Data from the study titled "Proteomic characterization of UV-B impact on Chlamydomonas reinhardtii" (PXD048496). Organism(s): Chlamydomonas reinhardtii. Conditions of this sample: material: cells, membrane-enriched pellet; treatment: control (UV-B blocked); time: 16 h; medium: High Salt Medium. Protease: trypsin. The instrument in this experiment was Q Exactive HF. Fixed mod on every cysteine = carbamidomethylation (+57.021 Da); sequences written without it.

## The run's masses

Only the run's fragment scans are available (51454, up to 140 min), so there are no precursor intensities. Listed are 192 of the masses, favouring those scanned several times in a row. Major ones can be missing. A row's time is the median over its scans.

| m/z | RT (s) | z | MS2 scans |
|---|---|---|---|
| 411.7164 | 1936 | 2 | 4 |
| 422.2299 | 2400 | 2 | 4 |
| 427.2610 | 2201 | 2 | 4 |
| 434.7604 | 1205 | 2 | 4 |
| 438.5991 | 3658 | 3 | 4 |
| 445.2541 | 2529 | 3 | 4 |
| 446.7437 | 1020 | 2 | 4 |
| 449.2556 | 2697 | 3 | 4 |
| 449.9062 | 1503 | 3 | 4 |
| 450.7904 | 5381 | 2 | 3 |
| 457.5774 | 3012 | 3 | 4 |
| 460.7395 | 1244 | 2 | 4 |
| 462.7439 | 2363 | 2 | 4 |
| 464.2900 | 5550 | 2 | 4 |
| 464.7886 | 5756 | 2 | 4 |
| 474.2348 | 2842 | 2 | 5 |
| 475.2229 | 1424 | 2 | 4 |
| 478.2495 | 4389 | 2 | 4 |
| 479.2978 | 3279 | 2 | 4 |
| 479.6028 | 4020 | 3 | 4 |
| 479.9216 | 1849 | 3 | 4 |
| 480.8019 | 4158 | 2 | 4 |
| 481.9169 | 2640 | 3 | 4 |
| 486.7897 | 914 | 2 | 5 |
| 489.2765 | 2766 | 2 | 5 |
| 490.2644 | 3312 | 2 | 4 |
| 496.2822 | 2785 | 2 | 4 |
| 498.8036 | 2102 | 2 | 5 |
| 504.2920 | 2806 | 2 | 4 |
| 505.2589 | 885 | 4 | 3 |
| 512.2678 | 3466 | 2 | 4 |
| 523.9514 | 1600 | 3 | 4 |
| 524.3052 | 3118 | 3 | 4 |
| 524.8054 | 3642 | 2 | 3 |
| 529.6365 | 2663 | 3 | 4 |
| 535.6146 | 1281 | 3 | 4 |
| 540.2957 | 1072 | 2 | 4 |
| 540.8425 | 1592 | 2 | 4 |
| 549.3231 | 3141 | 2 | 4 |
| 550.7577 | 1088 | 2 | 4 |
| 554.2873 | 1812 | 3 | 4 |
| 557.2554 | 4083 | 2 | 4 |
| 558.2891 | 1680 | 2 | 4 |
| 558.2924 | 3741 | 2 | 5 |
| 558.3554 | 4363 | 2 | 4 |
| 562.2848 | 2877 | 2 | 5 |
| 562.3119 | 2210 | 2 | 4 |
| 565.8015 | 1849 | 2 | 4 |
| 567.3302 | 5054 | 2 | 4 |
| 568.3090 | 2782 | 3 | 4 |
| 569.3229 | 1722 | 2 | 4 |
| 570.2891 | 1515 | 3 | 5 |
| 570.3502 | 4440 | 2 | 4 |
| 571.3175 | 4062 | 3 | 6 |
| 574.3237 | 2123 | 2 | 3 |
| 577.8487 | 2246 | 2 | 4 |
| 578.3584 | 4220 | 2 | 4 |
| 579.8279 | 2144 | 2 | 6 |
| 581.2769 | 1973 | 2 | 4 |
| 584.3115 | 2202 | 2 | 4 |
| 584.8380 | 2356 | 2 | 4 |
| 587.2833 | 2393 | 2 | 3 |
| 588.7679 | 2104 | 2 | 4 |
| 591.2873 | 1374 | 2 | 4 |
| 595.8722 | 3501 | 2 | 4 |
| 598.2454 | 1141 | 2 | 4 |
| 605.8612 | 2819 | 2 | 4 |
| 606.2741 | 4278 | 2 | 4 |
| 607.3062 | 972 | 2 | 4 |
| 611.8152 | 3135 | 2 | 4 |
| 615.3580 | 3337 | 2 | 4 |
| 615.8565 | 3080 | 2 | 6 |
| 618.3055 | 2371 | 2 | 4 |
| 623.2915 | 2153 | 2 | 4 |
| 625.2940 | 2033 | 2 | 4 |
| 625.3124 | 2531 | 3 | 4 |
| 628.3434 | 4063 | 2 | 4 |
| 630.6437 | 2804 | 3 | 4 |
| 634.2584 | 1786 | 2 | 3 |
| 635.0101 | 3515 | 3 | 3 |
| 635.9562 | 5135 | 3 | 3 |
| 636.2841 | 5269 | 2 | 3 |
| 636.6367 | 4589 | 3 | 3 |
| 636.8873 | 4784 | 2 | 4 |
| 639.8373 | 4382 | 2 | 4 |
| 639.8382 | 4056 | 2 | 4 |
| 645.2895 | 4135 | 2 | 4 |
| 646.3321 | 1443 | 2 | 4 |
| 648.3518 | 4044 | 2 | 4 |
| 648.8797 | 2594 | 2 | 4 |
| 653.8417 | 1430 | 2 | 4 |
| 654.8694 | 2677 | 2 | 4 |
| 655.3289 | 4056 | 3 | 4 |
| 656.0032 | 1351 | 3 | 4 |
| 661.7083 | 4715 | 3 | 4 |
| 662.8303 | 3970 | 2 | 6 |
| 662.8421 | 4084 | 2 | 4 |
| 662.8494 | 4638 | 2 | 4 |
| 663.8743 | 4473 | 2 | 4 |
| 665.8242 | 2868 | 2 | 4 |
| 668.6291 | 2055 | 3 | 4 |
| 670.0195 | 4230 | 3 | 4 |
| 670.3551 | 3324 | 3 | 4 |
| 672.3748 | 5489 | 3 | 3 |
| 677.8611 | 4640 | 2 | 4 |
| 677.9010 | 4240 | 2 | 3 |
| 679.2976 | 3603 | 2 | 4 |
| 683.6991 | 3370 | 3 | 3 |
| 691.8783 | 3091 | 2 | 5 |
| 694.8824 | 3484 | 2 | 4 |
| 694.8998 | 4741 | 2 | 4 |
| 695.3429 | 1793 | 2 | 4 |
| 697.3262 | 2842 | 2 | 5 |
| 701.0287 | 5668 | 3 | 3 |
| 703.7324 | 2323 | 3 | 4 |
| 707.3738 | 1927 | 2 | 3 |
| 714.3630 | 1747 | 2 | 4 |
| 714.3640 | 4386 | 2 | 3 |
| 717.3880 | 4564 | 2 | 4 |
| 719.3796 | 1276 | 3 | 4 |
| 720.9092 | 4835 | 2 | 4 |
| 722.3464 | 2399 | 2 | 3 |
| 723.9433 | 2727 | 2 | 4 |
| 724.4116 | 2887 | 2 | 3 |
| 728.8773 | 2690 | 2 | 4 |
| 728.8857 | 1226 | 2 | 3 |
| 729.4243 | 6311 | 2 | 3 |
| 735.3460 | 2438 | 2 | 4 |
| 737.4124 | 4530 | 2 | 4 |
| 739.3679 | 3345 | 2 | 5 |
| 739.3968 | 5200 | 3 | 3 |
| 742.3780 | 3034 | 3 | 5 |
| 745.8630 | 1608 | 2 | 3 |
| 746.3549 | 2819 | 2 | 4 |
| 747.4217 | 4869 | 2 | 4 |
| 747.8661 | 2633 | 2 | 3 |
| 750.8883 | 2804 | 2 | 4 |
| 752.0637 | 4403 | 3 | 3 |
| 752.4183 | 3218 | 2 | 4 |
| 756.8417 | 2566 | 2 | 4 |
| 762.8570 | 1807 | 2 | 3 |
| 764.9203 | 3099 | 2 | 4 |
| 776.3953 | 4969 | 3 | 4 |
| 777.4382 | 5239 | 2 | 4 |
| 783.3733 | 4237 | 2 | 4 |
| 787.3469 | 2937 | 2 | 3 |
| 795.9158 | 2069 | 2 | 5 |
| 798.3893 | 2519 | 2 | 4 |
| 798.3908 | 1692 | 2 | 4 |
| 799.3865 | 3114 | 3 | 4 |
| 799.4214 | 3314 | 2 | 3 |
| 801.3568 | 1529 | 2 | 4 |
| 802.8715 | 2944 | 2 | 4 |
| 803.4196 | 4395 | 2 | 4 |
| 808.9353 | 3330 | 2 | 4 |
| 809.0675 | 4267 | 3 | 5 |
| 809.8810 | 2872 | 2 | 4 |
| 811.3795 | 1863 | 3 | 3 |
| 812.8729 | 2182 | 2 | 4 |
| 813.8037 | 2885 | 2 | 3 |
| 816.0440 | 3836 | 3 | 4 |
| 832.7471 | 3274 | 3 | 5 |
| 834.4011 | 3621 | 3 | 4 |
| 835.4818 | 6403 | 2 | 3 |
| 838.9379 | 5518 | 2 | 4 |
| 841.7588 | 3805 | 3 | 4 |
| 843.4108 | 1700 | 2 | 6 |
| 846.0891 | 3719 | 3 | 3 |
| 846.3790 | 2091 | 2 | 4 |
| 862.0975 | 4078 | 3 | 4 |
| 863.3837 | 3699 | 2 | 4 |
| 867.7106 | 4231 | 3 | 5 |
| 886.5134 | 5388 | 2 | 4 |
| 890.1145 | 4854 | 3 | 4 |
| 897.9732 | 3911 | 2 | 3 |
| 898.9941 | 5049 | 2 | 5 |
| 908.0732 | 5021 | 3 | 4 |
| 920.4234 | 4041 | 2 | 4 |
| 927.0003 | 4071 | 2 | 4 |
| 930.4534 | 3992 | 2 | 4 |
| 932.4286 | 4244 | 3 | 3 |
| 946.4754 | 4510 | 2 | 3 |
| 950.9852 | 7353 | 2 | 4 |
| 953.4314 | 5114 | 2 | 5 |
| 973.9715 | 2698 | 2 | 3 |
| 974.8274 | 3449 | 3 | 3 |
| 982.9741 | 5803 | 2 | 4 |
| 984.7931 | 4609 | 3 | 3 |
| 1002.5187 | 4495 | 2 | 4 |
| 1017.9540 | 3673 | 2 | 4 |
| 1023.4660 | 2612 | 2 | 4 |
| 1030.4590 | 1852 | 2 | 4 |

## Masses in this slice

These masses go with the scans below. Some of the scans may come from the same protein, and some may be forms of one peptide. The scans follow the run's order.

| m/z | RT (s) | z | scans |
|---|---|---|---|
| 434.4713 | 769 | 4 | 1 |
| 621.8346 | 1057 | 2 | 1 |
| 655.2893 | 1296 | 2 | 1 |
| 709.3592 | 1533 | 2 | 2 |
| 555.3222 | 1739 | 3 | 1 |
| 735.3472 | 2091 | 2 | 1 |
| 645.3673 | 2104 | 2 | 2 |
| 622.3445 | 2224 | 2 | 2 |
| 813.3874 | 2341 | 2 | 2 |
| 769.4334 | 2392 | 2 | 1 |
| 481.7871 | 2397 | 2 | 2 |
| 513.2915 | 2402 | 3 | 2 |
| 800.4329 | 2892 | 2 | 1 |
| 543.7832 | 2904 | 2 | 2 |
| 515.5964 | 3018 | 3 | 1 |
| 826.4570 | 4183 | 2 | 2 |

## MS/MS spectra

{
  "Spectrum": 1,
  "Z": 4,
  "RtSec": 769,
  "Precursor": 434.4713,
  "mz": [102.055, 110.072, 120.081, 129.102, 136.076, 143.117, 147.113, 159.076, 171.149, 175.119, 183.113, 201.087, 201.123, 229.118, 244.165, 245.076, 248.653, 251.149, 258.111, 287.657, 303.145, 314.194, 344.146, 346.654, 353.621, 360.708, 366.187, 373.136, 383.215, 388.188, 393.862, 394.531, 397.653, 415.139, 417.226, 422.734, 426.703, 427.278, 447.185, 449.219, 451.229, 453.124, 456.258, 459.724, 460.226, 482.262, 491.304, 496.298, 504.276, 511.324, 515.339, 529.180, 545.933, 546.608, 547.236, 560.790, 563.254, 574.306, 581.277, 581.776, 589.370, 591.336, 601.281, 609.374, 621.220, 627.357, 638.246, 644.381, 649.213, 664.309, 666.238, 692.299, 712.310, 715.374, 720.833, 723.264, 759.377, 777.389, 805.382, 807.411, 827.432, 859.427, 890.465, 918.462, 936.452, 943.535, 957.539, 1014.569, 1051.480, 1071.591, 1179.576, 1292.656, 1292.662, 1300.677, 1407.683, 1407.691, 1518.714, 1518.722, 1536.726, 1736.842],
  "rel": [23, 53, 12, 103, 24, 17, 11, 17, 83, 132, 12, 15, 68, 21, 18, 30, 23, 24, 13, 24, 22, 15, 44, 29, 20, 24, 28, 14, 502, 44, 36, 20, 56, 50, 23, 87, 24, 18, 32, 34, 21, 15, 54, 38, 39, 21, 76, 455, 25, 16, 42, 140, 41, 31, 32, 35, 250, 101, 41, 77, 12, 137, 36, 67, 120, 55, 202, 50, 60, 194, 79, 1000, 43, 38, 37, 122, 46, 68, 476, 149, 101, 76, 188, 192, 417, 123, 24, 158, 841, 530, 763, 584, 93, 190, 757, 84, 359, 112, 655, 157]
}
Interpreted peaks: y1 175.119, y4 591.336, y6 807.411, y7 936.452, y8 1051.480, y9 1179.576, y9(3+) 393.862, y10 1292.662, y11 1407.683, y12 1536.726, y13(3+) 545.933, y2-NH3 314.194, y4-NH3 574.306, y4-NH3(2+) 287.657, y7-H2O(2+) 459.724, y9-NH3(2+) 581.776, y12-H2O 1518.722, a2 171.149, int(VED) 344.146, int(PYR) 417.226, immonium E 102.055, immonium Y 136.076, y7-H2O(2+) 13C 460.226
Suggested sequence: VVEDLKDESEPYRR (99%)
From: Uncharacterized protein (CHLRE_12g494100v5, A0A2K3D1T9)
Likely co-fragmented peptide: YRENELLHAR/3 at m/z 434.23, with y3 383.215, y4 496.298, b4 563.254, b5 692.299, b6 805.382, b7 918.462

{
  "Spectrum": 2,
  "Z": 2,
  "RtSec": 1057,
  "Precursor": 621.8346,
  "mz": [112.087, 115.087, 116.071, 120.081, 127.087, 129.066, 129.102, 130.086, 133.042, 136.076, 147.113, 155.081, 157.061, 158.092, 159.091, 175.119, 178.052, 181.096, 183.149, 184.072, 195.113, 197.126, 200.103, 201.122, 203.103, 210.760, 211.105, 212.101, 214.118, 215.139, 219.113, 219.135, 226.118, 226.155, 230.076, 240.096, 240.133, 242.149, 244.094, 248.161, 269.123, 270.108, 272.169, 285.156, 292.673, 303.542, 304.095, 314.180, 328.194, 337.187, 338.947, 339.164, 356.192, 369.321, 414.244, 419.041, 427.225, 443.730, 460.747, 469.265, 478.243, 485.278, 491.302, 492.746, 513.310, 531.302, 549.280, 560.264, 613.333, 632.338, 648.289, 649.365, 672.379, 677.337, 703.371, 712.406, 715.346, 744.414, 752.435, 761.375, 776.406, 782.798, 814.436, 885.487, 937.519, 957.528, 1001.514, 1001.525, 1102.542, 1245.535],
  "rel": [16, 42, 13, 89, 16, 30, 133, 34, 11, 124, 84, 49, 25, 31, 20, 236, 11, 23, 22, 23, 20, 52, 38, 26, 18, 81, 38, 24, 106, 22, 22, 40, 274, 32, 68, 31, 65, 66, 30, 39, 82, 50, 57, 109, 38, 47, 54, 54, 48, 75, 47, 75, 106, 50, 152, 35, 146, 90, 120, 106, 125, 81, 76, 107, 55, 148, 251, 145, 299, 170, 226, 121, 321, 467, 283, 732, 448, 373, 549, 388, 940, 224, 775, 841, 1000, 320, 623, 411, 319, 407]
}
Interpreted peaks: y1 175.119, y4 478.243, y5 549.280, y6 677.337, y7 776.406, y9 1001.525, b2 129.066, b3 242.149, y1-NH3 158.092, y4-CH4SO 414.244, y5-CH4SO 485.278, y7-CH4SO 712.406, y9-CH4SO 937.519, y9-NH3(2+) 492.746, immonium R-NH3 112.087
Suggested sequence: AGLPQVQAGVM(ox)R (99%)
From: Importin N-terminal domain-containing protein (CHLRE_13g562450v5, A0A2K3CZ13)
Likely co-fragmented peptide: AAAAAAAAAAGGLAGR/2 at m/z 620.84, with b3 214.118, b4 285.156, b5 356.192, b6 427.225, y8 672.379, y11 885.487

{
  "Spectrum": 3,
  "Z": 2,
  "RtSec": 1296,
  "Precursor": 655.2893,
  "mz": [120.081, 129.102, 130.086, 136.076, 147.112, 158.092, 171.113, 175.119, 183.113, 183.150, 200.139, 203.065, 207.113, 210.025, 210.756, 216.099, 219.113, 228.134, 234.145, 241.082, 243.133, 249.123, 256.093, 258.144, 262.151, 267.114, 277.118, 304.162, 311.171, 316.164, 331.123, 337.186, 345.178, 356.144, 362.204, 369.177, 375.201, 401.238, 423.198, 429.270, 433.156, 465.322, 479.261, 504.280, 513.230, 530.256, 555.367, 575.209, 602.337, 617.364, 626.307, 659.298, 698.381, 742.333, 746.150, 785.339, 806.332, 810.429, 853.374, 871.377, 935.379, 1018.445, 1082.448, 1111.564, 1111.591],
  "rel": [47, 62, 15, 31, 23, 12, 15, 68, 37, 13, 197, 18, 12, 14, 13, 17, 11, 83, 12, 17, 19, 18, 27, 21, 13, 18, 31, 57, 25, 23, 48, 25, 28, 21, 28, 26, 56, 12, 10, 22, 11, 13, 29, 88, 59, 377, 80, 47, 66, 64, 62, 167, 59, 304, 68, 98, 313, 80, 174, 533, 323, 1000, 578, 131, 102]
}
Interpreted peaks: y1 175.119, y2 304.162, y4 530.256, y5 659.298, y6 806.332, y7 935.379, y8 1082.448, b2 228.134, b3 375.201, y1-NH3 158.092, y4-NH3 513.230, y6-CH4SO 742.333, y7-CH4SO 871.377, y8-CH4SO 1018.445, a2 200.139, int(EPE) 356.144, immonium F 120.081
Suggested sequence: NLFEM(ox)EPEER (99%)
From: Uncharacterized protein (CHLRE_07g339700v5, A8ITJ3)

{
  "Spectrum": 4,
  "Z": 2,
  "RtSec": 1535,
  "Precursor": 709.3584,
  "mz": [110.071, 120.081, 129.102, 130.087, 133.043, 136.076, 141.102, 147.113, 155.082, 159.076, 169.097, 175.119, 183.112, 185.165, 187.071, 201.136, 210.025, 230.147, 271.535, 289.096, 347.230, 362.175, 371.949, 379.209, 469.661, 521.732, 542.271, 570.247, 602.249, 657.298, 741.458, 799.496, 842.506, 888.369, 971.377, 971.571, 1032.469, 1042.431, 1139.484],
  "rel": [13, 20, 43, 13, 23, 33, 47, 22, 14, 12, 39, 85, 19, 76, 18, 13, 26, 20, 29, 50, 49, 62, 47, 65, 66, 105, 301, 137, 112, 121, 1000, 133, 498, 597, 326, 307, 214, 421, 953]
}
Interpreted peaks: y1 175.119, y7 741.458, y8 842.506, b2 159.076, immonium C(cam) 133.043
Suggested sequence: GTCQETPLTAAIR (90%)
From: Terpene cyclase/mutase family member (CHLRE_01g011100v5, A0A2K3E5J2)
Likely co-fragmented peptide: IVPAM(ox)CADYGFR/2 at m/z 708.32, with y3 379.209, y4 542.271, y5 657.298, y7 888.369

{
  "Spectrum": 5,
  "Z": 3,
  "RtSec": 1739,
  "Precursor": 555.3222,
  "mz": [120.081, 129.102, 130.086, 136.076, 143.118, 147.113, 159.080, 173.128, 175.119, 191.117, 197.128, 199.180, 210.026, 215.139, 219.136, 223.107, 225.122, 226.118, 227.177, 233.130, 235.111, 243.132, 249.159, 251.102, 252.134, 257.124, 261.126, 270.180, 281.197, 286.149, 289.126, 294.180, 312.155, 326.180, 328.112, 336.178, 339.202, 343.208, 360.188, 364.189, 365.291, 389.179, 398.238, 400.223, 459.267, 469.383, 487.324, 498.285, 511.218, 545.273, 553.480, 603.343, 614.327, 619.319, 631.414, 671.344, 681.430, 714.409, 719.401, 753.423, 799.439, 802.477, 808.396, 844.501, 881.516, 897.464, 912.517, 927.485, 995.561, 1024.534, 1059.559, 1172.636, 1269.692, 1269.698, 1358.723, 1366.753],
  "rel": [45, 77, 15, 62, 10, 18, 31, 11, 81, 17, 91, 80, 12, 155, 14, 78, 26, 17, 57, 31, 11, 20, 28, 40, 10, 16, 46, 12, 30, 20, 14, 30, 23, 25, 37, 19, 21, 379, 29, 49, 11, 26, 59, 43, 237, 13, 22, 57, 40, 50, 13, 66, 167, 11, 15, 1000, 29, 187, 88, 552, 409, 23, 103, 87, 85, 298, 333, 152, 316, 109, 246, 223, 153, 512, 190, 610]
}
Interpreted peaks: y1 175.119, y3 343.208, y7 753.423, y8 881.516, y11 1172.636, y12 1269.692, y13 1366.753, y14(2+) 719.401, b2 227.177, y3-NH3 326.180, a2 199.180, int(PAG) 226.118, int(VDP) 312.155, int(PAGY) 389.179, int(PPAGYK) 614.327, immonium Y 136.076
Suggested sequence: ILAPPAGYKPVVDPAR (99%)
From: Uncharacterized protein (CHLRE_12g494100v5, A0A2K3D1T9)

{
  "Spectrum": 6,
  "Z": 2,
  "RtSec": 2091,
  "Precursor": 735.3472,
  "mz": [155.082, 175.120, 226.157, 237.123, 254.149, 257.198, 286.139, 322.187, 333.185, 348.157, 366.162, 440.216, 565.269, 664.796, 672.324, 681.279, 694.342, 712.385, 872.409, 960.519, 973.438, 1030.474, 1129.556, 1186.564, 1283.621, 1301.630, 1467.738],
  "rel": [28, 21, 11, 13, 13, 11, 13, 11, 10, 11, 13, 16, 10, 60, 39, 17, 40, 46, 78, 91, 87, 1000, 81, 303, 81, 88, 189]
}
Interpreted peaks: y1 175.120, y2 322.187, y5 712.385, y6 872.409, y7 973.438, y8 1030.474, y9 1129.556, y9(2+) 565.269, y10 1186.564, y11 1283.621, b5 440.216, int(PG) 155.082, int(PGV) 254.149
Suggested sequence: ADPGVGTCNLYFR (99%)
From: Amine oxidase domain-containing protein (CHLRE_12g560900v5, A0A2K3D5G7)

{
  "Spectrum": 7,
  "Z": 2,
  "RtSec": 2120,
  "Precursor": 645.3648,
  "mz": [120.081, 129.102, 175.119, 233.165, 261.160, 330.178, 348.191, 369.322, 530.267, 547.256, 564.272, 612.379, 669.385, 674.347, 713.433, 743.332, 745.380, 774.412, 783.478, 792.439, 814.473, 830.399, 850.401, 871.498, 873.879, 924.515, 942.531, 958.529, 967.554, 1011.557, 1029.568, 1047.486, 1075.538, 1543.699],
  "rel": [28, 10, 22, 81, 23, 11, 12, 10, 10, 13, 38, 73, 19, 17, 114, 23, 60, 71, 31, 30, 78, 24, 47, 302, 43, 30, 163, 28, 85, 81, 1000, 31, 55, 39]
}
Interpreted peaks: y1 175.119, y6 612.379, y7 713.433, y8 814.473, y9 871.498, y10 942.531, y11 1029.568, b2 261.160, b3 348.191, y10-H2O 924.515, y11-H2O 1011.557, b3-H2O 330.178, a2 233.165, immonium F 120.081
Suggested sequence: FISAGTTGGPLLR (99%)
From: Terpene cyclase/mutase family member (CHLRE_01g011100v5, A0A2K3E5J2)

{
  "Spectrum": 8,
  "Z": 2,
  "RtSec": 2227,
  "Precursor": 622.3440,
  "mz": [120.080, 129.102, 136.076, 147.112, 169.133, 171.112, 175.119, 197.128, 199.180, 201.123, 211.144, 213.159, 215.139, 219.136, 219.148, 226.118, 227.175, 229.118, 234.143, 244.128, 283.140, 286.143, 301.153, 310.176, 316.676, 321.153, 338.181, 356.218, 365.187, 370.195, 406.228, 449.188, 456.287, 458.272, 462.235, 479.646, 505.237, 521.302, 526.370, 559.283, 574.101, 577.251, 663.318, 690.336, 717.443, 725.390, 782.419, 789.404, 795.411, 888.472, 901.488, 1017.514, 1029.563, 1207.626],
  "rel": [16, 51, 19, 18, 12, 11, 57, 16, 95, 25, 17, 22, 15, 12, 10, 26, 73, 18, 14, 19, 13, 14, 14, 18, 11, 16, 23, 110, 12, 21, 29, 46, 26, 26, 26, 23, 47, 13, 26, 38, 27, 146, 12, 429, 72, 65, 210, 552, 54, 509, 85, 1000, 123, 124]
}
Interpreted peaks: y1 175.119, y3 449.188, y4 577.251, y5 690.336, y6 789.404, y7 888.472, y8 1017.514, b2 227.175, b3 356.218, a2 199.180, int(EV-CO) 201.123, int(VL) 213.159, int(EV) 229.118
Suggested sequence: LLEVVLQNCR (99%)
From: Importin N-terminal domain-containing protein (CHLRE_13g562450v5, A0A2K3CZ13)

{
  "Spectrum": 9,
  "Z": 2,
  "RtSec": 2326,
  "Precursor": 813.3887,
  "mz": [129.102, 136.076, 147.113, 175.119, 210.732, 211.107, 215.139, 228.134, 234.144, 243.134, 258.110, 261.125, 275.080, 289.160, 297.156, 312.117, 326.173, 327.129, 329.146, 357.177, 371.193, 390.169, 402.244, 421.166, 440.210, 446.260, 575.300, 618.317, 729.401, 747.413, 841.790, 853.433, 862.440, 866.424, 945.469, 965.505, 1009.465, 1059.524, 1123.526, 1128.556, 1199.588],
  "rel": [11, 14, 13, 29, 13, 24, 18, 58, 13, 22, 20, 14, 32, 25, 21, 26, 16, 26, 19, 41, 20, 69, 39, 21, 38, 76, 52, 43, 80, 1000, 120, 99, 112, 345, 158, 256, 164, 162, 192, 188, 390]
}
Interpreted peaks: y1 175.119, y2 289.160, y3 402.244, y6 747.413, y7 862.440, y8 1009.465, y9 1123.526, b2 243.134, b3 390.169, y6-H2O 729.401, y9-CH4SO 1059.524, b3-CH4SO 326.173, a2 215.139, int(M(ox)L) 261.125
Suggested sequence: LEM(ox)LNM(ox)DPTFLNR (99%)
From: Uncharacterized protein (CHLRE_07g339700v5, A8ITJ3)
Likely co-fragmented peptide: VQEAAYVYQELGEK/2 at m/z 813.91, with y1 147.113, b2 228.134, b3 357.177, y4 446.260, y5 575.300, y7 866.424, y9 1128.556, y10 1199.588

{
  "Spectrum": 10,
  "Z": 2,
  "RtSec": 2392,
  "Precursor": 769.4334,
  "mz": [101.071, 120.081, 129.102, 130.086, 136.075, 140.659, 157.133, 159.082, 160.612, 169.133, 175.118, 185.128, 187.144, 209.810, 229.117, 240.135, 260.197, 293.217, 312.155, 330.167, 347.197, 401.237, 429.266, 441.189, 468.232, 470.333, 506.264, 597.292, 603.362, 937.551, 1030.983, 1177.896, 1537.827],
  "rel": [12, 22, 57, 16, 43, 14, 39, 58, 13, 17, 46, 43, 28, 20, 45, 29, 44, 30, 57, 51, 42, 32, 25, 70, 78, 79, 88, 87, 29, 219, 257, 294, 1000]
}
Interpreted peaks: y2 260.197, y4 470.333, y9 937.551, b2 229.117, b3 330.167, y1-H2O 129.102, y1-NH3 130.086, b3-H2O 312.155
Suggested sequence: DLTASIAGTHTPILK (90%)
From: Uncharacterized protein (CHLRE_07g339700v5, A8ITJ3)

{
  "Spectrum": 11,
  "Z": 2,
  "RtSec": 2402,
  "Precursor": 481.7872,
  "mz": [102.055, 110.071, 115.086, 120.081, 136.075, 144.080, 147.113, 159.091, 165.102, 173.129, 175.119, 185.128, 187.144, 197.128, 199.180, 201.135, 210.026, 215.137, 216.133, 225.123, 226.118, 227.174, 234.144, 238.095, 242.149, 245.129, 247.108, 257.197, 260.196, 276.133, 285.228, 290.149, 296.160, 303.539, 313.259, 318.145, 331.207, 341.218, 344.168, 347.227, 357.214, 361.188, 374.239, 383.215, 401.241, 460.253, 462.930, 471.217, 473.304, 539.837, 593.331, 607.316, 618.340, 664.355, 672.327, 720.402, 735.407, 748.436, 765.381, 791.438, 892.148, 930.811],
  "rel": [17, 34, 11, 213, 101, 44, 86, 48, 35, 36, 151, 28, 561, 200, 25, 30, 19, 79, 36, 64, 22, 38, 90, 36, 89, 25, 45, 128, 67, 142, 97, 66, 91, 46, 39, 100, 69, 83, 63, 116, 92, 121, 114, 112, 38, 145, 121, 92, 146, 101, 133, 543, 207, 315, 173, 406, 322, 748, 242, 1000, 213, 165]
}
Interpreted peaks: y1 147.113, y2 260.196, y3 374.239, y4 473.304, y6 748.436, b2 215.137, y3-NH3 357.214, b2-H2O 197.128, a2 187.144, immonium F 120.081
Suggested sequence: TIFQVNLK (99%)
From: Protein ROOT HAIR DEFECTIVE 3 homolog (CHLRE_10g439600v5, A0A2K3DAF4)

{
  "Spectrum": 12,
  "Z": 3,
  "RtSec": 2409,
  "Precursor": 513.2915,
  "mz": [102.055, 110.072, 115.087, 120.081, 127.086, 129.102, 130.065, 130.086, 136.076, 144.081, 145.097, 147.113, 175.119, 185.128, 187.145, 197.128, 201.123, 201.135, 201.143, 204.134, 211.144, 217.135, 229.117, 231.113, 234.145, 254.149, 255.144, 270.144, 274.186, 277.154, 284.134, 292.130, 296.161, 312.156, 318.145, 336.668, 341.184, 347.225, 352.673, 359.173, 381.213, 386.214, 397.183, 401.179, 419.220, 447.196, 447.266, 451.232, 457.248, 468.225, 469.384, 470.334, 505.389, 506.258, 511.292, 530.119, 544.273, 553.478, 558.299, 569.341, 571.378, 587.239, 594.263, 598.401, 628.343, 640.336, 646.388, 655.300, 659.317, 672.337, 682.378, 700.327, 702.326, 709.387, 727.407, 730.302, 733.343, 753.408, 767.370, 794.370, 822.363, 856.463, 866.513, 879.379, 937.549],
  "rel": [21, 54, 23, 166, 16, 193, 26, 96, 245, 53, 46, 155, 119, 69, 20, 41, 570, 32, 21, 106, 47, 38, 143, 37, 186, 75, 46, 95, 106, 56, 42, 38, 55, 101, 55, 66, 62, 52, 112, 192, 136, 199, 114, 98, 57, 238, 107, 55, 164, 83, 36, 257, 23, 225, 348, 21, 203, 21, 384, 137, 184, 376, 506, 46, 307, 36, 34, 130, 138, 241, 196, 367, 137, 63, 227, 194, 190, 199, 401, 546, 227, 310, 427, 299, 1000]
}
The same neutral mass as scan 10, at another charge and at about the same time. The peaks in common include scan 10's b2, y4 and y9.
Interpreted peaks: y1 147.113, y3(2+) 187.145, y4 470.334, y5 571.378, y8 866.513, y9 937.549, y11(2+) 569.341, b2 229.117, y1-H2O 129.102, y1-NH3 130.086, b3-H2O 312.156, a2 201.123, int(GTHT) 397.183, immonium H 110.072
Suggested sequence: DLTASIAGTHTPILK (99%)
From: Uncharacterized protein (CHLRE_07g339700v5, A8ITJ3)

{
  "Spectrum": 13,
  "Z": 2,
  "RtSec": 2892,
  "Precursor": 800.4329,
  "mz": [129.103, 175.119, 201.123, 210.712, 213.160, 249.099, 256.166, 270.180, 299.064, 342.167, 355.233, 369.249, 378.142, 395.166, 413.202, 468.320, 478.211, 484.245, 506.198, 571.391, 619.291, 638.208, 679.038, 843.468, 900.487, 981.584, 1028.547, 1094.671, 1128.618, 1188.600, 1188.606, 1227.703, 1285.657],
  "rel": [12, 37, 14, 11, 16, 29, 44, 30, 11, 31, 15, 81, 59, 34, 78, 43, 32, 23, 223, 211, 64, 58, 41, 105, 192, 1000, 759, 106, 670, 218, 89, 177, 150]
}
Interpreted peaks: y1 175.119, y9 981.584, y10 1094.671, b2 249.099, b3 378.142, b4 506.198, b5 619.291, int(QLL) 355.233, int(HEQ) 395.166
Suggested sequence: (pyro)-QHEQLPGQAVQLLR (90%)
From: Importin N-terminal domain-containing protein (CHLRE_13g562450v5, A0A2K3CZ13)

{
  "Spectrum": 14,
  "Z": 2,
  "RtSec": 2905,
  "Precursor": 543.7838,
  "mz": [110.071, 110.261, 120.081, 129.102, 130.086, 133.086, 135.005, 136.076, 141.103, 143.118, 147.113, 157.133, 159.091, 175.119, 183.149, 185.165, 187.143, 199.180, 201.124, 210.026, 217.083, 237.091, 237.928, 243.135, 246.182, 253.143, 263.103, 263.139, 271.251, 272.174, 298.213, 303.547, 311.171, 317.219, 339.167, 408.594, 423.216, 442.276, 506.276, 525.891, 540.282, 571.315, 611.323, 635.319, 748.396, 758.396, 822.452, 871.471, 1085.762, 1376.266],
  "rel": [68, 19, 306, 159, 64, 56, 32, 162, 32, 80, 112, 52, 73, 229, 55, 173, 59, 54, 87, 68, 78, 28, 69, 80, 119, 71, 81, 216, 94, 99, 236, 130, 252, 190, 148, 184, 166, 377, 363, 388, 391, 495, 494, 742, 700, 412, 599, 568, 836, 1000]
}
Interpreted peaks: y1 175.119, y4 506.276, y5 635.319, y6 748.396, b3 339.167, y4-CH4SO 442.276, a3 311.171
Suggested sequence: (pyro)-QNILEAM(ox)IR (98%)
From: Importin N-terminal domain-containing protein (CHLRE_13g562450v5, A0A2K3CZ13)

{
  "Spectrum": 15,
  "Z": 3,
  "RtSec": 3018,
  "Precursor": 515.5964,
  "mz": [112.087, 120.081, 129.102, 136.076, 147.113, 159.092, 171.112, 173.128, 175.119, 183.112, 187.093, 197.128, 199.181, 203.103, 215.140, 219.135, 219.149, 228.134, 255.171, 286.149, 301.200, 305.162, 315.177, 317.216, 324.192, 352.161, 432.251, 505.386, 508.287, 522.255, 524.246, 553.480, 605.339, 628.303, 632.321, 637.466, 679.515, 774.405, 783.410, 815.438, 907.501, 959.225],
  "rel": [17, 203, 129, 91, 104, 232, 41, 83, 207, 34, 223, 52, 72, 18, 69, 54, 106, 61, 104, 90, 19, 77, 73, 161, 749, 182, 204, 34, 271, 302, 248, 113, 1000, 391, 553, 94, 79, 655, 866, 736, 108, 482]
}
Interpreted peaks: y1 147.113, y3 317.216, y4 432.251, y6 632.321, b3 352.161, b5 628.303, y1-H2O 129.102, immonium Y 136.076, immonium W 159.092
Suggested sequence: VHDYLWVAEDGLK (99%)
From: Terpene cyclase/mutase family member (CHLRE_01g011100v5, A0A2K3E5J2)

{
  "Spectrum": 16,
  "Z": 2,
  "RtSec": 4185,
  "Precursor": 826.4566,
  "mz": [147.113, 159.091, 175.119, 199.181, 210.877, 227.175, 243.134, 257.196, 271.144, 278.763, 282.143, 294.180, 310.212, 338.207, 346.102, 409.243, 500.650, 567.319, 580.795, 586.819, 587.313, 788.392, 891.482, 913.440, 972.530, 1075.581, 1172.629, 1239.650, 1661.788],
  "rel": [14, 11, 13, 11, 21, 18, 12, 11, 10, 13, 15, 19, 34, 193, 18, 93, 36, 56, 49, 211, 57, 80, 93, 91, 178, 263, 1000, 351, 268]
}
Interpreted peaks: y1 147.113, y5 567.319, y8 891.482, y10 1075.581, y11(2+) 586.819, b3 338.207, b4 409.243, b12 1172.629, a3 310.212, int(LL-CO) 199.181, int(LL) 227.175, int(PPS) 282.143
Suggested sequence: (pyro)-QLLAAPPSPQVSGYIK (99%)
From: Importin N-terminal domain-containing protein (CHLRE_13g562450v5, A0A2K3CZ13)

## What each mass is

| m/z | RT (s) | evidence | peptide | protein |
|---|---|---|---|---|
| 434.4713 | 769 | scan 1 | VVEDLKDESEPYRR | Uncharacterized protein (A0A2K3D1T9) |
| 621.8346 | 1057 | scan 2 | AGLPQVQAGVM(ox)R | Importin N-terminal domain-containing protein (A0A2K3CZ13) |
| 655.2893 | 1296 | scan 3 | NLFEM(ox)EPEER | Uncharacterized protein (A8ITJ3) |
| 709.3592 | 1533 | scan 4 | GTCQETPLTAAIR | Terpene cyclase/mutase family member (A0A2K3E5J2) |
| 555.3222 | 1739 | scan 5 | ILAPPAGYKPVVDPAR | Uncharacterized protein (A0A2K3D1T9) |
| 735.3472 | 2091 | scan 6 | ADPGVGTCNLYFR | Amine oxidase domain-containing protein (A0A2K3D5G7) |
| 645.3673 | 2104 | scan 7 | FISAGTTGGPLLR | Terpene cyclase/mutase family member (A0A2K3E5J2) |
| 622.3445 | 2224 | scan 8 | LLEVVLQNCR | Importin N-terminal domain-containing protein (A0A2K3CZ13) |
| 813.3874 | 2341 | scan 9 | LEM(ox)LNM(ox)DPTFLNR | Uncharacterized protein (A8ITJ3) |
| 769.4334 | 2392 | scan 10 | DLTASIAGTHTPILK | Uncharacterized protein (A8ITJ3) |
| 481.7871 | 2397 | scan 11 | TIFQVNLK | Protein ROOT HAIR DEFECTIVE 3 homolog (A0A2K3DAF4) |
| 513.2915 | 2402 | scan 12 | DLTASIAGTHTPILK | Uncharacterized protein (A8ITJ3) |
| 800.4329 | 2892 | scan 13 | (pyro)-QHEQLPGQAVQLLR | Importin N-terminal domain-containing protein (A0A2K3CZ13) |
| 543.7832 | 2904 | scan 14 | (pyro)-QNILEAM(ox)IR | Importin N-terminal domain-containing protein (A0A2K3CZ13) |
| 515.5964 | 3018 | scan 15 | VHDYLWVAEDGLK | Terpene cyclase/mutase family member (A0A2K3E5J2) |
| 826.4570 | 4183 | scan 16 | (pyro)-QLLAAPPSPQVSGYIK | Importin N-terminal domain-containing protein (A0A2K3CZ13) |

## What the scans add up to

- Scans 1 and 5: 2 peptides of Uncharacterized protein (CHLRE_12g494100v5, A0A2K3D1T9). These scans cover residues 414-429 and 854-867 of its 1321 residues.
- Scans 2, 8, 13, 14 and 16: 5 peptides of Importin N-terminal domain-containing protein (CHLRE_13g562450v5, A0A2K3CZ13). These scans cover residues 30-43, 98-106, 192-207, 772-781 and 889-900 of its 1042 residues.
- Scans 3, 9, 10 and 12: 3 peptides of Uncharacterized protein (CHLRE_07g339700v5, A8ITJ3). These scans cover residues 44-58, 106-115 and 168-180 of its 284 residues.
- Scans 4, 7 and 15: 3 peptides of Terpene cyclase/mutase family member (CHLRE_01g011100v5, A0A2K3E5J2). These scans cover residues 4-16, 276-288 and 393-405 of its 774 residues.